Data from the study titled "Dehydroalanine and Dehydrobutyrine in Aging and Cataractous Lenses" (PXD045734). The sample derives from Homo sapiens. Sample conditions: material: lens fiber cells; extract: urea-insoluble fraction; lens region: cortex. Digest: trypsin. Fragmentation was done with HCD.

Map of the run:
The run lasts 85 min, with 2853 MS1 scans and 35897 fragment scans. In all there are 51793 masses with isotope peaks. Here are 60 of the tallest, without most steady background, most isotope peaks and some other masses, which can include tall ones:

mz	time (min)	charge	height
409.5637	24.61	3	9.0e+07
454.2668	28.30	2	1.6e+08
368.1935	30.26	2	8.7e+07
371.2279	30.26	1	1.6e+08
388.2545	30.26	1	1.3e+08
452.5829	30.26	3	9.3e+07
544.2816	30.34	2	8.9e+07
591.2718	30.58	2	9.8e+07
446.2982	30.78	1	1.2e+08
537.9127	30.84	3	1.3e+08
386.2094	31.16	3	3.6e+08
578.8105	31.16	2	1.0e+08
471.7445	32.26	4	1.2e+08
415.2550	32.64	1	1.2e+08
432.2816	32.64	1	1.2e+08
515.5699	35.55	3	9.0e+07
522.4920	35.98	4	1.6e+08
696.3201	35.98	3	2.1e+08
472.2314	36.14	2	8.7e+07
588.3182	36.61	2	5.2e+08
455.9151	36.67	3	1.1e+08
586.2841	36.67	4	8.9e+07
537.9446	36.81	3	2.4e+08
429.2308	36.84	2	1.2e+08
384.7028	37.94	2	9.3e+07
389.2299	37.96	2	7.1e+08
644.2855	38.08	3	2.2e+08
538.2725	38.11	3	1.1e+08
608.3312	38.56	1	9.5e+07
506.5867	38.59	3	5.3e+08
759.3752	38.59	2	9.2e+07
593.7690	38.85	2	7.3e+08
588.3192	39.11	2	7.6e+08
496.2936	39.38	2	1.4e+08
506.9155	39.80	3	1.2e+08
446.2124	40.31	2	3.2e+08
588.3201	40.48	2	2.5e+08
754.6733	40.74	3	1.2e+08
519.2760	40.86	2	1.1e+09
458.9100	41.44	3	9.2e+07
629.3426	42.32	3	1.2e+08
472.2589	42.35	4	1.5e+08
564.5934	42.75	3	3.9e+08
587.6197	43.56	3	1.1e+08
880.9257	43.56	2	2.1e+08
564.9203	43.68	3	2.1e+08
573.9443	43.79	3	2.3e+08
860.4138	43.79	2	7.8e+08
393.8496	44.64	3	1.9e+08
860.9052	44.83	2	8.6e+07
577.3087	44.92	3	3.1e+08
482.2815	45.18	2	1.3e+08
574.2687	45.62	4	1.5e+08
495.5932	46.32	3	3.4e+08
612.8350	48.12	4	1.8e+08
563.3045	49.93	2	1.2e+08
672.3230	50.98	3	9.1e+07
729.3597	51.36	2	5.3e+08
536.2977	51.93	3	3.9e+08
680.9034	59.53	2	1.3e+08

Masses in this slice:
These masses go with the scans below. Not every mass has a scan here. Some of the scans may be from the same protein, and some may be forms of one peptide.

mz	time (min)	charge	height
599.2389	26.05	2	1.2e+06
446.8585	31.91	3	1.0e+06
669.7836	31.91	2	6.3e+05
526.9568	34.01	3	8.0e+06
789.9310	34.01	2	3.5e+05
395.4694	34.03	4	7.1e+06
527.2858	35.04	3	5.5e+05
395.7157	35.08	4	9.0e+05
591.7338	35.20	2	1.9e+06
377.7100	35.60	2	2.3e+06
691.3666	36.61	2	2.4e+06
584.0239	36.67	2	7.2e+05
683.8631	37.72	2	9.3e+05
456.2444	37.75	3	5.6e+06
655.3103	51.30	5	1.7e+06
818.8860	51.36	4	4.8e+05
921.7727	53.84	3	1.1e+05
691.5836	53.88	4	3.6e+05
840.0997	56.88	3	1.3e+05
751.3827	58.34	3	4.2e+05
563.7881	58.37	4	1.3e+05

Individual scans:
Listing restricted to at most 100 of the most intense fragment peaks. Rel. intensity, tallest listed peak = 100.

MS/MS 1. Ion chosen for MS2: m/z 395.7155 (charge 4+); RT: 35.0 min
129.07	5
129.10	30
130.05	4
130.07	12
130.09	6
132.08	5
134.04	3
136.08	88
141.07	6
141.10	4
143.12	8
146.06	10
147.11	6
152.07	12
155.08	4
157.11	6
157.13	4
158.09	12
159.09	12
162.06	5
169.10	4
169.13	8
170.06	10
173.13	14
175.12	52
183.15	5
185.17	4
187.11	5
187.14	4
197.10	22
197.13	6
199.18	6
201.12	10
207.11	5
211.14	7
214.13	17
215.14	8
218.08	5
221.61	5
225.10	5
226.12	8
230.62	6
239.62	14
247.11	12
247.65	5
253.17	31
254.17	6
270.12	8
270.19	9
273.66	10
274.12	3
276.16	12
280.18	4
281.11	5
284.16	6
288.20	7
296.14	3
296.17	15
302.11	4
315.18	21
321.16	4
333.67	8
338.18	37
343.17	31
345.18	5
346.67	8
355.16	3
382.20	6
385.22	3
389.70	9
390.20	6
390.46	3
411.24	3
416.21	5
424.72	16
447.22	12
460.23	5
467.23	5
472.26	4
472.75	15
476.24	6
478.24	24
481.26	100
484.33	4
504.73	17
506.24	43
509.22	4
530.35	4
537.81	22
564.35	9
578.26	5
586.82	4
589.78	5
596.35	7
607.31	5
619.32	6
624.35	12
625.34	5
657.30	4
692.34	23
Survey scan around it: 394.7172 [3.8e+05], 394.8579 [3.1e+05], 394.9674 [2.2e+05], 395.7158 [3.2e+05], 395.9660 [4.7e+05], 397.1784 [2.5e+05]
Possible identities:
#1 GRQ(deam)YLLRPQEYR (99%)
Protein: Gamma-crystallin C (CRYGC, P07315)
Peaks accounted for: 136.08 (immonium Y), 157.11 (y1-H2O), 158.09 (y1-NH3), 175.12 (y1), 197.10 (b2-NH3), 214.13 (b2), 226.12 (internal-PQ), 270.19 (internal-LR), 315.18 (a3), 321.16 (y2-NH3), 338.18 (y2), 343.17 (b3), 346.67 (y5^2+), 355.16 (internal-PQE), 416.21 (y6-NH3^2+), 424.72 (y6^2+), 467.23 (y3), 472.26 (y7-H2O^2+), 472.75 (y7-NH3^2+), 478.24 (a4), 481.26 (y7^2+), 506.24 (b4), 537.81 (y8^2+), 578.26 (y4-NH3), 619.32 (b5), 692.34 (y5)

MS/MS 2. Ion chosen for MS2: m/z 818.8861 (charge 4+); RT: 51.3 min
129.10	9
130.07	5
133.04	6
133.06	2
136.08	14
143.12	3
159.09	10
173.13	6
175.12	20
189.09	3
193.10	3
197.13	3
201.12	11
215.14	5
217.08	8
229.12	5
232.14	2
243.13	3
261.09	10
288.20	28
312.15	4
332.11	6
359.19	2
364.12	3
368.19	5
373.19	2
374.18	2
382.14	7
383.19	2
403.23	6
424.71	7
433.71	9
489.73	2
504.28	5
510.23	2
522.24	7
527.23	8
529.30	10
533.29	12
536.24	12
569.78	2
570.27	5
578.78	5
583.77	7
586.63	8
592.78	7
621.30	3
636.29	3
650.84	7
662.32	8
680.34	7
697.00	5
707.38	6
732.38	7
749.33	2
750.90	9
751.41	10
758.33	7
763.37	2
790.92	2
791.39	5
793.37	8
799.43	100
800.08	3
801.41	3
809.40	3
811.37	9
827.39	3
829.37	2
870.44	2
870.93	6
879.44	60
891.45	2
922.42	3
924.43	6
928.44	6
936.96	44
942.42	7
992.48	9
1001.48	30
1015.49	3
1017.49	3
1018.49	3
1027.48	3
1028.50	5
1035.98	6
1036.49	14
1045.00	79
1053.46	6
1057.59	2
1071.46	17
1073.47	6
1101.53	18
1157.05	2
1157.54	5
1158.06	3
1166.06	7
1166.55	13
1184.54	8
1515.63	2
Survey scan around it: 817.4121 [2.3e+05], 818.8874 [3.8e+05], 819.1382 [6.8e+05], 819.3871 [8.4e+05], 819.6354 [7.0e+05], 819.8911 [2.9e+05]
Possible identities:
#1 EDHKGLMMELSEDC(cam)PSIQDRFHLSEIR (99%)
Protein: Gamma-crystallin C (CRYGC, P07315)
Peaks accounted for: 133.04 (immonium C(cam)), 173.13 (internal-LS-CO), 175.12 (y1), 201.12 (internal-LS), 215.14 (internal-EL-CO), 217.08 (a2), 243.13 (internal-EL), 261.09 (internal-ME), 288.20 (y2), 332.11 (internal-SED), 364.12 (b3-H2O), 374.18 (internal-MEL), 382.14 (b3), 504.28 (y4), 510.23 (b4), 527.23 (b9-H2O^2+), 529.30 (y8^2+), 533.29 (y13^3+), 536.24 (b9^2+), 583.77 (b10-H2O^2+), 586.63 (y14^3+), 592.78 (b10^2+), 636.29 (b11^2+), 650.84 (y10^2+), 662.32 (b6-H2O), 680.34 (b6), 697.00 (y17^3+), 707.38 (y11^2+), 750.90 (y12^2+), 751.41 (y12^2+ M+1), 758.33 (b13^2+), 790.92 (y13-NH3^2+), 793.37 (b7-H2O), 799.43 (y13^2+), 811.37 (b7), 870.44 (y14-H2O^2+), 870.93 (y14-NH3^2+), 879.44 (y14^2+), 928.44 (y15-NH3^2+), 936.96 (y15^2+), 942.42 (b8), 992.48 (y16-H2O^2+), 1001.48 (y16^2+), 1035.98 (y17-H2O^2+), 1036.49 (y17-H2O^2+ M+1), 1045.00 (y17^2+), 1057.59 (y8), 1071.46 (b9), 1101.53 (y18^2+), 1157.05 (y19-H2O^2+), 1157.54 (y19-NH3^2+), 1166.06 (y19^2+), 1184.54 (b10)

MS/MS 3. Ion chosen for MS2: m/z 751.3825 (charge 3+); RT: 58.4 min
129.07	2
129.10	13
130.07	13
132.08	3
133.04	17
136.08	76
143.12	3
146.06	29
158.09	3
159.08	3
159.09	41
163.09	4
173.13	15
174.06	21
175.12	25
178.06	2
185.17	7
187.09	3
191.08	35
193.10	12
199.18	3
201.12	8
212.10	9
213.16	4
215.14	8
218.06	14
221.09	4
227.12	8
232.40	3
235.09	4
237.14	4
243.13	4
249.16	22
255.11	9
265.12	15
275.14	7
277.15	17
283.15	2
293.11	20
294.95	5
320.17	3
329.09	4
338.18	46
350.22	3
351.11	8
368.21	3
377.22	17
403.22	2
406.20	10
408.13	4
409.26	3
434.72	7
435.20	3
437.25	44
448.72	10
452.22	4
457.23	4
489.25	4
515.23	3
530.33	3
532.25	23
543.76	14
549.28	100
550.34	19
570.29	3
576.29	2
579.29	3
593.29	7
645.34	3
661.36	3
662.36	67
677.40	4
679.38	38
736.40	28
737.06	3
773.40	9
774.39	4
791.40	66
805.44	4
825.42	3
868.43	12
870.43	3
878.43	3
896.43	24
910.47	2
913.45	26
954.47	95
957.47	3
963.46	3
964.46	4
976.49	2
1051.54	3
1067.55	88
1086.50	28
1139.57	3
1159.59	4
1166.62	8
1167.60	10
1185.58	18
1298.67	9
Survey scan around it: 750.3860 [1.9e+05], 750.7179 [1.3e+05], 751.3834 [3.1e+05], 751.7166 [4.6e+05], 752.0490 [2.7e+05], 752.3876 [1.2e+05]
Possible identities:
#1 SLHVLEGC(cam)W(kyn)VLYELPNYR (90%)
Protein: Gamma-crystallin C (CRYGC, P07315)
Peaks accounted for: 133.04 (immonium C(cam)), 136.08 (immonium Y), 158.09 (y1-NH3), 159.09 (immonium W), 173.13 (a2), 175.12 (y1), 185.17 (internal-VL-CO), 201.12 (b2), 212.10 (internal-PN), 213.16 (internal-VL), 215.14 (internal-LE-CO), 218.06 (internal-GC(cam)), 237.14 (internal-HV), 243.13 (internal-LE), 249.16 (internal-LY-CO), 265.12 (internal-YE-CO), 275.14 (y4^2+), 277.15 (internal-LY), 293.11 (internal-YE), 320.17 (b3-H2O), 338.18 (b3), 350.22 (internal-LHV), 351.11 (internal-C(cam)W(kyn)), 406.20 (internal-LYE), 408.13 (internal-GC(cam)W(kyn)), 409.26 (a4), 435.20 (y3-NH3), 437.25 (b4), 448.72 (b8^2+), 452.22 (y3), 532.25 (y4-NH3), 543.76 (b9^2+), 549.28 (y4), 550.34 (b5), 593.29 (b10^2+), 645.34 (y5-NH3), 661.36 (b6-H2O), 662.36 (y5), 679.38 (b6), 736.40 (b7), 773.40 (y6-H2O), 774.39 (y6-NH3), 791.40 (y6), 868.43 (a8), 896.43 (b8), 954.47 (y7), 1067.55 (y8), 1086.50 (b9), 1166.62 (y9), 1185.58 (b10), 1298.67 (b11)

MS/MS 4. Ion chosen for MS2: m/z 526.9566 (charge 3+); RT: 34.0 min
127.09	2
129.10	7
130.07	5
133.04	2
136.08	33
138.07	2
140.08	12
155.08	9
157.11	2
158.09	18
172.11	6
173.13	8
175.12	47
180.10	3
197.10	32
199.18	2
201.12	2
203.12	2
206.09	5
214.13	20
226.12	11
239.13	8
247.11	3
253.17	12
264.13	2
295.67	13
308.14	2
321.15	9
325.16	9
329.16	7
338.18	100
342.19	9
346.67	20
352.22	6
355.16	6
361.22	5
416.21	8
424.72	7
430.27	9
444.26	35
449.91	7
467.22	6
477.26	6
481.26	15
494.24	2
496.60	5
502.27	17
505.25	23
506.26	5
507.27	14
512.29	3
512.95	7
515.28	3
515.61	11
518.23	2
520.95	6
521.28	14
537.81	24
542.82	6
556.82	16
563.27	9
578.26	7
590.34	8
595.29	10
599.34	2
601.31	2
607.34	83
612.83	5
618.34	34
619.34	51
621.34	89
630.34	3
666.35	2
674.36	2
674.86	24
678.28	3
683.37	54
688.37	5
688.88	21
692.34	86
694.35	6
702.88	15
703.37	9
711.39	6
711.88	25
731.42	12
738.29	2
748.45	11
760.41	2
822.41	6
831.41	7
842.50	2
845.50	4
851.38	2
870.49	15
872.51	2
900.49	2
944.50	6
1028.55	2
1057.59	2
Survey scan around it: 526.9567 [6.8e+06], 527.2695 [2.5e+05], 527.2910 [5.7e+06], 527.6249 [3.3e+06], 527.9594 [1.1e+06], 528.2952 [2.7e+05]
Compared with scan 1, the neutral mass is about 0.98 Da lighter. Recurring here: that scan's y1, y2, y3, y5, y5^2+, y6^2+, y7^2+ and y8^2+. Shifted by that mass: scan 1's b3 to 342.19, b4 to 505.25, b5 to 618.34.
Possible identities:
#1 GRQYLLRPQEYR (99%)
Protein: Gamma-crystallin C (CRYGC, P07315)
Peaks accounted for: 136.08 (immonium Y), 157.11 (y1-H2O), 158.09 (y1-NH3), 175.12 (y1), 197.10 (b2-NH3), 214.13 (b2), 226.12 (internal-PQ), 321.15 (y2-NH3), 325.16 (b3-NH3), 338.18 (y2), 342.19 (b3), 346.67 (y5^2+), 355.16 (internal-PQE), 416.21 (y6-NH3^2+), 424.72 (y6^2+), 444.26 (b7^2+), 467.22 (y3), 477.26 (a4), 481.26 (y7^2+), 505.25 (b4), 520.95 (p-H2O^3+), 521.28 (p-NH3^3+), 537.81 (y8^2+), 556.82 (b9^2+), 578.26 (y4-NH3), 590.34 (a5), 595.29 (y4), 601.31 (b5-NH3), 612.83 (b10-NH3^2+), 618.34 (b5), 619.34 (y9^2+), 621.34 (b10^2+), 674.36 (y10-H2O^2+), 674.86 (y10-NH3^2+), 683.37 (y10^2+), 692.34 (y5), 694.35 (b11-NH3^2+), 702.88 (b11^2+), 731.42 (b6), 831.41 (y6-NH3), 870.49 (b7-NH3), 944.50 (y7-NH3), 1057.59 (y8-NH3)

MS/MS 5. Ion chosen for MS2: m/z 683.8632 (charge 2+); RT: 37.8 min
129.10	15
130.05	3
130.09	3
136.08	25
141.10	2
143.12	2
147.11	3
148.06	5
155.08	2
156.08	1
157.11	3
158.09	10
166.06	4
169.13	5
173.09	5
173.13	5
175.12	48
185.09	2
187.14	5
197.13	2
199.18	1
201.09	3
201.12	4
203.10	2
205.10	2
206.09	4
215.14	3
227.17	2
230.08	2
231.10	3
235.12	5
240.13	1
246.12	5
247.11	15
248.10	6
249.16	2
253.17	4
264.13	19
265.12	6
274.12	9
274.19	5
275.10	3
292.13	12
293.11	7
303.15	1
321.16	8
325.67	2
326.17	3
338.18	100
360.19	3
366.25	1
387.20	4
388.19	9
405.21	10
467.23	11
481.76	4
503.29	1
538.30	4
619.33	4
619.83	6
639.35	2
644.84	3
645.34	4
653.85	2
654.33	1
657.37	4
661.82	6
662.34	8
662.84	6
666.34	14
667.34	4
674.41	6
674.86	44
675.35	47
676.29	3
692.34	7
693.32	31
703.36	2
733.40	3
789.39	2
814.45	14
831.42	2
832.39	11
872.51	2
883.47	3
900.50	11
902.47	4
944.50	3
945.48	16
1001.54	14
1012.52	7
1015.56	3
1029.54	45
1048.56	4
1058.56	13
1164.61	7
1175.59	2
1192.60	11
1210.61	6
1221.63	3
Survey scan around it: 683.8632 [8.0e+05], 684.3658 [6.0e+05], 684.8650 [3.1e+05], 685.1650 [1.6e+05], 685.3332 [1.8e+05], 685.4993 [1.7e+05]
Compared with scan 1, this peptide measures about 213.12 Da lighter. The peaks in common include scan 1's y1, y2 and y3.
Possible identities:
#1 QYLLRPQ(deam)EYR (98%)
Protein: Gamma-crystallin C (CRYGC, P07315)
Peaks accounted for: 136.08 (immonium Y), 157.11 (y1-H2O), 158.09 (y1-NH3), 175.12 (y1), 199.18 (internal-LL-CO), 227.17 (internal-LL), 264.13 (a2), 274.12 (b2-H2O), 275.10 (b2-NH3), 292.13 (b2), 293.11 (internal-EY), 321.16 (y2-NH3), 338.18 (y2), 387.20 (b3-H2O), 388.19 (b3-NH3), 405.21 (b3), 467.23 (y3), 481.76 (y7^2+), 538.30 (y8^2+), 619.83 (y9^2+), 657.37 (b5-NH3), 674.41 (b5), 674.86 (p-H2O^2+), 675.35 (p-NH3^2+), 676.29 (y5-NH3), 693.32 (y5), 831.42 (y6-H2O), 832.39 (y6-NH3), 883.47 (b7-NH3), 900.50 (b7), 944.50 (y7-H2O), 945.48 (y7-NH3), 1001.54 (a8), 1012.52 (b8-NH3), 1029.54 (b8), 1058.56 (y8-NH3), 1164.61 (a9), 1175.59 (b9-NH3), 1192.60 (b9), 1221.63 (y9-NH3)

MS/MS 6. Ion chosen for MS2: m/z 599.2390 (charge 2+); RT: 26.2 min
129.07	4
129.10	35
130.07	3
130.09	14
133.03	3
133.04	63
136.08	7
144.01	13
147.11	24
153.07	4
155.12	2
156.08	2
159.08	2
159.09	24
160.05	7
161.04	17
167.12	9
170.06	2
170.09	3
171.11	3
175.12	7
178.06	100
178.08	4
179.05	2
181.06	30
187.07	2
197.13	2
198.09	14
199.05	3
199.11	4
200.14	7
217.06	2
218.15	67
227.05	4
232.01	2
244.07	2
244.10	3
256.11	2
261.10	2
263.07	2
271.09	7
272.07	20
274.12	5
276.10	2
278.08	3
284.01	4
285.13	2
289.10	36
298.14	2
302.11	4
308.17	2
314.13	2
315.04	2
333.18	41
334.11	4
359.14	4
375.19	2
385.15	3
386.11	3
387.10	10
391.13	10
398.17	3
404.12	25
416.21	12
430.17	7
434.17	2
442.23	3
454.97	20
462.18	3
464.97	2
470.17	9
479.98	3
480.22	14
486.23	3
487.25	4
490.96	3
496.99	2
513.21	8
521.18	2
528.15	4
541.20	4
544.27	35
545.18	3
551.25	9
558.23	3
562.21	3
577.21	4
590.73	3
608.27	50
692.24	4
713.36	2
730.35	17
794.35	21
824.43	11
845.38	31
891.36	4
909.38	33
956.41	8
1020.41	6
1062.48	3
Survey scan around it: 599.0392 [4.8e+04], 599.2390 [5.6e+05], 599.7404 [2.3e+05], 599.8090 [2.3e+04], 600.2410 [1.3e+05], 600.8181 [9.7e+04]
Possible identities:
#1 C(cam)QDWGAM(ox)DAK (99%)
Protein: Gamma-crystallin C (CRYGC, P07315)
Peaks accounted for: 129.07 (internal-GA), 129.10 (y1-H2O), 130.09 (y1-NH3), 133.04 (a1), 147.11 (y1), 159.09 (immonium W), 187.07 (internal-DA), 200.14 (y2-H2O), 218.15 (y2), 244.10 (internal-QD), 261.10 (a2), 263.07 (internal-M(ox)D), 271.09 (b2-H2O), 272.07 (b2-NH3), 274.12 (internal-DW-CO), 276.10 (internal-GAM(ox)), 289.10 (b2), 302.11 (internal-DW), 333.18 (y3), 334.11 (internal-AM(ox)D), 359.14 (internal-DWG), 386.11 (b3-H2O), 387.10 (b3-NH3), 391.13 (internal-GAM(ox)D), 404.12 (b3), 416.21 (y4-CH4SO), 430.17 (internal-QDW), 462.18 (internal-WGAM(ox)), 480.22 (y4), 487.25 (y5-CH4SO), 544.27 (y6-CH4SO), 551.25 (y5), 590.73 (p-NH3^2+), 608.27 (y6), 730.35 (y7-CH4SO), 794.35 (y7), 845.38 (y8-CH4SO), 891.36 (y8-H2O), 909.38 (y8), 1020.41 (y9-NH3)

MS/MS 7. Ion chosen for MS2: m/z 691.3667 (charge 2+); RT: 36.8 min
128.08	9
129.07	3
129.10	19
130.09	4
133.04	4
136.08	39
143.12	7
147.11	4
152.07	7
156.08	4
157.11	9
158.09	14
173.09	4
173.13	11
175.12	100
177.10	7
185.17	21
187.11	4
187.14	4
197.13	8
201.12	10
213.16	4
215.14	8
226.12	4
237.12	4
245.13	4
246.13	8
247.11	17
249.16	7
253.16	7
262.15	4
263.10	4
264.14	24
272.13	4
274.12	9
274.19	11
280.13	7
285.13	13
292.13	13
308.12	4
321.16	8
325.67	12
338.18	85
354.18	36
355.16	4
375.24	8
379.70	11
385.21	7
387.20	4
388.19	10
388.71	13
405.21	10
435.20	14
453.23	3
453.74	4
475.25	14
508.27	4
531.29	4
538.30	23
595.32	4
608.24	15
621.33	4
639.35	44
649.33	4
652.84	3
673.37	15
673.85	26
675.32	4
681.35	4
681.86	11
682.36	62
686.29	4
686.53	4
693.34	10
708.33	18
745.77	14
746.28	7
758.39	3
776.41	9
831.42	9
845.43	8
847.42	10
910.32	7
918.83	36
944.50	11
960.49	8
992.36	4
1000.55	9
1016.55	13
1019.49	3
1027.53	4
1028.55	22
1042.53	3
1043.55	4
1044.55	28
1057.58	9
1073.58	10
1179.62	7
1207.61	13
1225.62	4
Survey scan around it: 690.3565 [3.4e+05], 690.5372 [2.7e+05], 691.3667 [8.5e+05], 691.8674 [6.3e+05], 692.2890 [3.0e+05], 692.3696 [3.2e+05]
Relative to scan 5, this peptide measures about 15.01 Da heavier. Recurring here: that scan's b2, b3, y1 and y2. Shifted by that mass: that scan's b8 to 1044.55, b9 to 1207.61, y5 to 708.33.
Possible identities:
#1 QYLLRP(ox)QEYR (65%)
Protein: Gamma-crystallin C (CRYGC, P07315), if the peptide is right
Peaks accounted for: 136.08 (immonium Y), 157.11 (y1-H2O), 158.09 (y1-NH3), 175.12 (y1), 264.14 (a2), 274.12 (b2-H2O), 292.13 (b2), 321.16 (y2-NH3), 338.18 (y2), 387.20 (b3-H2O), 388.19 (b3-NH3), 405.21 (b3), 682.36 (p-H2O^2+), 708.33 (y5), 960.49 (y7-NH3), 1016.55 (a8), 1027.53 (b8-NH3), 1044.55 (b8), 1073.58 (y8-NH3), 1179.62 (a9), 1207.61 (b9)

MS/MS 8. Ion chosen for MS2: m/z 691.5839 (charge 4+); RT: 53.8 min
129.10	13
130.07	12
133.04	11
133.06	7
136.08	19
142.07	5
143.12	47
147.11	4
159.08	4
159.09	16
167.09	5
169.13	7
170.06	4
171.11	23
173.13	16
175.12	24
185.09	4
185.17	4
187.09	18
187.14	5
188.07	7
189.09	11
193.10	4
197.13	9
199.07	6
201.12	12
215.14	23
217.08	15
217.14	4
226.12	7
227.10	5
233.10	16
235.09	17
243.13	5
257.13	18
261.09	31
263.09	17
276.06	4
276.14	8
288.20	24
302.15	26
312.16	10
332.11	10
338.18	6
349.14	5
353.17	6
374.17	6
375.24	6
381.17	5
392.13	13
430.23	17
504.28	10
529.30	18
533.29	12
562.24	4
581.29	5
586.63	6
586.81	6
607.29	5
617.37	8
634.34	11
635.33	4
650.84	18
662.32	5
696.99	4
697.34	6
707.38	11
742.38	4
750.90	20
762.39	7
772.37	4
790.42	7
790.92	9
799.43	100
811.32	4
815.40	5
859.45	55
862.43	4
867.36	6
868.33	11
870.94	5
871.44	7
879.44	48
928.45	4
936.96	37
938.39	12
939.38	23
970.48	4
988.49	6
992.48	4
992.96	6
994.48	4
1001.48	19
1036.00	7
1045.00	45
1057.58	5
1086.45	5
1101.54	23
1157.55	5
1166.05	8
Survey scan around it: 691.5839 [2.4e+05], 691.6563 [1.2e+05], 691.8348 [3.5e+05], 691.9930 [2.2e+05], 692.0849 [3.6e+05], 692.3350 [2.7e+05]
Against scan 2, the neutral mass is about 509.21 Da lighter. Shared peaks include that scan's y14^2+, y14^3+, y15^2+, y16^2+, y17^2+, y17^3+, y18^2+ and y19^2+.
Possible identities:
#1 GLMMELSEDC(cam)PSIQDRFHLSEIR (99%)
Protein: Gamma-crystallin C (CRYGC, P07315)
Peaks accounted for: 133.04 (immonium C(cam)), 143.12 (a2), 171.11 (b2), 173.13 (internal-LS-CO), 175.12 (y1), 185.09 (internal-PS), 189.09 (internal-SE-CO), 199.07 (internal-SE-H2O), 201.12 (internal-LS), 215.14 (internal-EL-CO), 217.08 (internal-SE), 233.10 (internal-ME-CO), 235.09 (internal-MM-CO), 243.13 (internal-EL), 261.09 (internal-ME), 263.09 (internal-MM), 276.06 (internal-DC(cam)), 288.20 (y2), 302.15 (b3), 332.11 (internal-SED), 338.18 (internal-HLS), 374.17 (internal-MEL), 392.13 (internal-MME), 504.28 (y4), 529.30 (y8^2+), 533.29 (y13^3+), 562.24 (b5), 586.63 (y14^3+), 586.81 (y9^2+), 617.37 (y5), 650.84 (y10^2+), 696.99 (y17^3+), 707.38 (y11^2+), 742.38 (y12-NH3^2+), 750.90 (y12^2+), 790.42 (y13-H2O^2+), 790.92 (y13-NH3^2+), 799.43 (y13^2+), 870.94 (y14-NH3^2+), 871.44 (y14-NH3^2+ M+1), 879.44 (y14^2+), 928.45 (y15-NH3^2+), 936.96 (y15^2+), 992.48 (y16-H2O^2+), 992.96 (y16-NH3^2+), 1001.48 (y16^2+), 1036.00 (y17-H2O^2+), 1045.00 (y17^2+), 1057.58 (y8), 1101.54 (y18^2+), 1157.55 (y19-NH3^2+), 1166.05 (y19^2+)

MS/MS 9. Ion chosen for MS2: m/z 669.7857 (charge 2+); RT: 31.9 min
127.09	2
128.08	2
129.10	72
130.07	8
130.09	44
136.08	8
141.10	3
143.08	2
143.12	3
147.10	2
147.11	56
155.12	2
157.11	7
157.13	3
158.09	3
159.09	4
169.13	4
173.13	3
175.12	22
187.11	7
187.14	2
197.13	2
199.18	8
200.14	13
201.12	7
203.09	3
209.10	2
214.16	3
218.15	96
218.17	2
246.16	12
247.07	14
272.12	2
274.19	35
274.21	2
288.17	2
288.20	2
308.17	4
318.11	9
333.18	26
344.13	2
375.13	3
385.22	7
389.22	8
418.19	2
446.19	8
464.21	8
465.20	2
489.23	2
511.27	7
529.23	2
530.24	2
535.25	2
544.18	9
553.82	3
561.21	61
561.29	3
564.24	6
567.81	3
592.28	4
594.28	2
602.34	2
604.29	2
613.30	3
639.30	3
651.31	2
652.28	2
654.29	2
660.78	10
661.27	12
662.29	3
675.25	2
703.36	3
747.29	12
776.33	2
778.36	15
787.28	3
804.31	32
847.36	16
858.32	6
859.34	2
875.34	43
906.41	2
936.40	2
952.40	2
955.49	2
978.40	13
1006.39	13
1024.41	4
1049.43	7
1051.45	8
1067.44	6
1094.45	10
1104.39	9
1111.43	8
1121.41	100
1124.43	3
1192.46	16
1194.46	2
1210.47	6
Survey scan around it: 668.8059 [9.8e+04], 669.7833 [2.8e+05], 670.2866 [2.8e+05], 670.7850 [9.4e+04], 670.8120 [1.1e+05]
Relative to scan 6, the neutral mass is about 141.09 Da heavier. The peaks in common include that scan's y1, y2 and y3.
Possible identities:
#1 RC(cam)Q(deam)DWGAMDAK (99%)
Protein: Gamma-crystallin C (CRYGC, P07315)
Peaks accounted for: 129.10 (y1-H2O), 130.09 (y1-NH3), 147.11 (y1), 159.09 (immonium W), 200.14 (y2-H2O), 201.12 (y2-NH3), 203.09 (internal-AM), 218.15 (y2), 247.07 (internal-MD), 318.11 (internal-AMD), 333.18 (y3), 375.13 (internal-GAMD), 418.19 (a3), 446.19 (b3), 464.21 (y4), 535.25 (y5), 544.18 (b4-NH3), 561.21 (b4), 592.28 (y6), 660.78 (p-H2O^2+), 661.27 (p-NH3^2+), 747.29 (b5), 778.36 (y7), 787.28 (b6-NH3), 804.31 (b6), 847.36 (a7), 858.32 (b7-NH3), 875.34 (b7), 978.40 (a8), 1006.39 (b8), 1104.39 (b9-NH3), 1121.41 (b9), 1192.46 (b10)

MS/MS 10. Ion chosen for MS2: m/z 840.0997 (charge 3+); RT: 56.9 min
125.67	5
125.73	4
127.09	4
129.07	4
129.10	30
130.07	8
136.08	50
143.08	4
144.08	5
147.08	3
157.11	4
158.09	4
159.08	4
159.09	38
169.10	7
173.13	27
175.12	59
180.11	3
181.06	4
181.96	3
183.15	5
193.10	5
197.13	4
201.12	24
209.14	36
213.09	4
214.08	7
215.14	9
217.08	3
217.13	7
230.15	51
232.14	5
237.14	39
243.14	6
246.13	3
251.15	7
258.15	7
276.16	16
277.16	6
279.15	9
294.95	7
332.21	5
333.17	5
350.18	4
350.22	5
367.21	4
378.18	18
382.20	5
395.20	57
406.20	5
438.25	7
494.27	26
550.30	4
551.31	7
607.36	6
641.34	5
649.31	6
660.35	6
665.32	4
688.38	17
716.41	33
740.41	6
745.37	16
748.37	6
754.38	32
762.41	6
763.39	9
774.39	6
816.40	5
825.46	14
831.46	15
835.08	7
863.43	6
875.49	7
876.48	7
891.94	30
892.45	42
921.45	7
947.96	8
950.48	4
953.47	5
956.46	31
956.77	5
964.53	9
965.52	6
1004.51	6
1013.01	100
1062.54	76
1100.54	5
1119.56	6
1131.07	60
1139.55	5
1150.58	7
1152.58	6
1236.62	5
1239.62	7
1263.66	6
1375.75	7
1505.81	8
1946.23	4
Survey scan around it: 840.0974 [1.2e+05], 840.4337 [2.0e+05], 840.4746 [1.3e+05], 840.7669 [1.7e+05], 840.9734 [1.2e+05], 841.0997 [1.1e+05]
Possible identities:
#1 (cam)-SLHVLEGC(cam)WVLYELPNYRGR (65%)
Protein: Gamma-crystallin C (CRYGC, P07315), if the peptide is right
Peaks accounted for: 136.08 (immonium Y), 157.11 (y1-H2O), 158.09 (y1-NH3), 159.09 (immonium W), 175.12 (y1), 209.14 (internal-HV-CO), 215.14 (internal-LE-CO), 230.15 (a2), 232.14 (y2), 237.14 (internal-HV), 243.14 (internal-LE), 251.15 (internal-LH), 258.15 (b2), 276.16 (y4^2+), 277.16 (internal-LY), 350.22 (internal-LHV), 367.21 (a3), 395.20 (b3), 406.20 (internal-LYE), 438.25 (y7^2+), 494.27 (b4), 551.31 (y4), 607.36 (b5), 745.37 (y6-NH3), 754.38 (y18^3+), 762.41 (y6), 863.43 (y13^2+), 875.49 (y7), 891.94 (y14^2+), 892.45 (y14^2+ M+1), 947.96 (y15-NH3^2+), 956.46 (y15^2+), 1013.01 (y16^2+), 1062.54 (y17^2+), 1131.07 (y18^2+), 1139.55 (b9), 1150.58 (y9-NH3), 1263.66 (y10-NH3)

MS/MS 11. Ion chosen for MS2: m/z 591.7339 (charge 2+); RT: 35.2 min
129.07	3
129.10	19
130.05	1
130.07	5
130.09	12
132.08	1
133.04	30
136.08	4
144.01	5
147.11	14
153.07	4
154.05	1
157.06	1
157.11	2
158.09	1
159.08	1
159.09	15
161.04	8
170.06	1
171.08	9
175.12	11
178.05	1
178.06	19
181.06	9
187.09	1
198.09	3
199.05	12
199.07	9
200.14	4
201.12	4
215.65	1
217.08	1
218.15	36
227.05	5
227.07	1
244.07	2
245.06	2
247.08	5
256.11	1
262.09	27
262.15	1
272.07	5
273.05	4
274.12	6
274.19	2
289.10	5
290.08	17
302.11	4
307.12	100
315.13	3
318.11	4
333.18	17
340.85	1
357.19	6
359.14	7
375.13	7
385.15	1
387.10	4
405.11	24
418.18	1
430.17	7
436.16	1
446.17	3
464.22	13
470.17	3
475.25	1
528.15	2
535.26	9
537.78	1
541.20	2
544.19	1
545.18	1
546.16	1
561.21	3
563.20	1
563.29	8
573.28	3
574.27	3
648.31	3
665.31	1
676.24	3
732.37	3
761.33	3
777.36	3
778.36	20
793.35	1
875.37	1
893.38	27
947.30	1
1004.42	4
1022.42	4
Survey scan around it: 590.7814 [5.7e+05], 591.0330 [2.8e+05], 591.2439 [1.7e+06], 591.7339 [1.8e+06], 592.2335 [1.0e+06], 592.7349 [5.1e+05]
Relative to scan 9, the neutral mass is about 156.10 Da lighter. The peaks in common include that scan's y1, y2, y3, y4, y5 and y7. Shifted by that mass: that scan's b3 to 290.08 (b2 here), b4 to 405.11 (b3 here).
Possible identities:
#1 C(cam)Q(deam)DWGAMDAK (99%)
Protein: Gamma-crystallin C (CRYGC, P07315)
Peaks accounted for: 129.07 (internal-GA), 129.10 (y1-H2O), 130.09 (y1-NH3), 133.04 (a1), 147.11 (y1), 159.09 (immonium W), 200.14 (y2-H2O), 201.12 (y2-NH3), 218.15 (y2), 247.08 (internal-MD), 262.09 (a2), 272.07 (b2-H2O), 273.05 (b2-NH3), 274.12 (internal-DW-CO), 290.08 (b2), 302.11 (internal-DW), 318.11 (internal-AMD), 333.18 (y3), 359.14 (internal-DWG), 375.13 (internal-GAMD), 387.10 (b3-H2O), 405.11 (b3), 430.17 (internal-DWGA), 464.22 (y4), 535.26 (y5), 574.27 (y6-H2O), 761.33 (y7-NH3), 778.36 (y7), 875.37 (y8-H2O), 893.38 (y8), 947.30 (b8-H2O), 1004.42 (y9-H2O), 1022.42 (y9)

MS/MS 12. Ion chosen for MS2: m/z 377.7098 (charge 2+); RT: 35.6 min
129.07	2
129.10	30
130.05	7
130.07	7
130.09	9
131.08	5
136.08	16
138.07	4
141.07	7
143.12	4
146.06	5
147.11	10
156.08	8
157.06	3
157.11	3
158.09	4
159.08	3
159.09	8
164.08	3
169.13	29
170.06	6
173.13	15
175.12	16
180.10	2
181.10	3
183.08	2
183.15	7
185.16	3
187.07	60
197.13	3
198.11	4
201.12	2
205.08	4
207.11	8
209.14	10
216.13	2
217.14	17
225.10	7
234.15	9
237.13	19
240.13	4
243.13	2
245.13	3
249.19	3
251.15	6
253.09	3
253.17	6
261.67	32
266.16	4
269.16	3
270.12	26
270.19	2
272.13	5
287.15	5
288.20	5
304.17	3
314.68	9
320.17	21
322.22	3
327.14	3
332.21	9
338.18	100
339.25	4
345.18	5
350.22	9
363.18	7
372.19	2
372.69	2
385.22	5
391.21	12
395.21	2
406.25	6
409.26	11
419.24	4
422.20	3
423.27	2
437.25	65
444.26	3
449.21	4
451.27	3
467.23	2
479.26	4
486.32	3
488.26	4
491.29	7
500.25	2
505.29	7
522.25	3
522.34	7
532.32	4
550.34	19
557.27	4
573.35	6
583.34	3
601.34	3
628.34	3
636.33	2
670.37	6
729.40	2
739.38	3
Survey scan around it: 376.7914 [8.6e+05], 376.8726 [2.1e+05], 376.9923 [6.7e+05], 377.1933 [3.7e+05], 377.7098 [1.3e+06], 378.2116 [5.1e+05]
Relative to scan 3, this peptide measures about 1497.72 Da lighter. The peaks in common include scan 3's b2, b3, b4 and b5.
Possible identities:
#1 SLHVLEG (65%)
Protein: Gamma-crystallin C (CRYGC, P07315) (or a close relative), if the peptide is right
Peaks accounted for: 173.13 (a2), 187.07 (y2-H2O), 201.12 (b2), 205.08 (y2), 320.17 (b3-H2O), 338.18 (b3), 350.22 (internal-LHV), 409.26 (a4), 419.24 (b4-H2O), 437.25 (b4), 479.26 (internal-HVLE), 522.34 (a5), 532.32 (b5-H2O), 550.34 (b5)

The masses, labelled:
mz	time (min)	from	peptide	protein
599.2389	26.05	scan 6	C(cam)QDWGAM(ox)DAK	CRYGC
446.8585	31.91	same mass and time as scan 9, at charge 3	RC(cam)Q(deam)DWGAMDAK	CRYGC
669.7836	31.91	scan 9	RC(cam)Q(deam)DWGAMDAK	CRYGC
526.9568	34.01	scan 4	GRQYLLRPQEYR	CRYGC
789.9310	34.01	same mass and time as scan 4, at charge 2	GRQYLLRPQEYR	CRYGC
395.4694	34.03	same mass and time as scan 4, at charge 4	GRQYLLRPQEYR	CRYGC
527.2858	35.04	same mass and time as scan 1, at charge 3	GRQ(deam)YLLRPQEYR	CRYGC
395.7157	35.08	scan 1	GRQ(deam)YLLRPQEYR	CRYGC
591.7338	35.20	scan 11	C(cam)Q(deam)DWGAMDAK	CRYGC
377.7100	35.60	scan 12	SLHVLEG (uncertain)	CRYGC (or a close relative), if the peptide is right
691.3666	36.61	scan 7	QYLLRP(ox)QEYR (uncertain)	CRYGC, if the peptide is right
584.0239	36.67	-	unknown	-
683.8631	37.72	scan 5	QYLLRPQ(deam)EYR	CRYGC
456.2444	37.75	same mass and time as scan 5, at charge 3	QYLLRPQ(deam)EYR	CRYGC
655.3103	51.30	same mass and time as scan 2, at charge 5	EDHKGLMMELSEDC(cam)PSIQDRFHLSEIR	CRYGC
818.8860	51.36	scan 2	EDHKGLMMELSEDC(cam)PSIQDRFHLSEIR	CRYGC
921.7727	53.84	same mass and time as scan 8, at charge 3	GLMMELSEDC(cam)PSIQDRFHLSEIR	CRYGC
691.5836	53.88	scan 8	GLMMELSEDC(cam)PSIQDRFHLSEIR	CRYGC
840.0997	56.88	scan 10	(cam)-SLHVLEGC(cam)WVLYELPNYRGR (uncertain)	CRYGC, if the peptide is right
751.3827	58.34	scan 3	SLHVLEGC(cam)W(kyn)VLYELPNYR	CRYGC
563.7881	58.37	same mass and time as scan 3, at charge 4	SLHVLEGC(cam)W(kyn)VLYELPNYR	CRYGC

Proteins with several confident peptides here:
- Scans 1, 2, 3, 4, 5, 6, 8, 9 and 11: 7 peptides of Gamma-crystallin C (CRYGC, P07315). These scans cover residues 96-163 of its 174 residues. Scans 7, 10 and 12 may belong here too.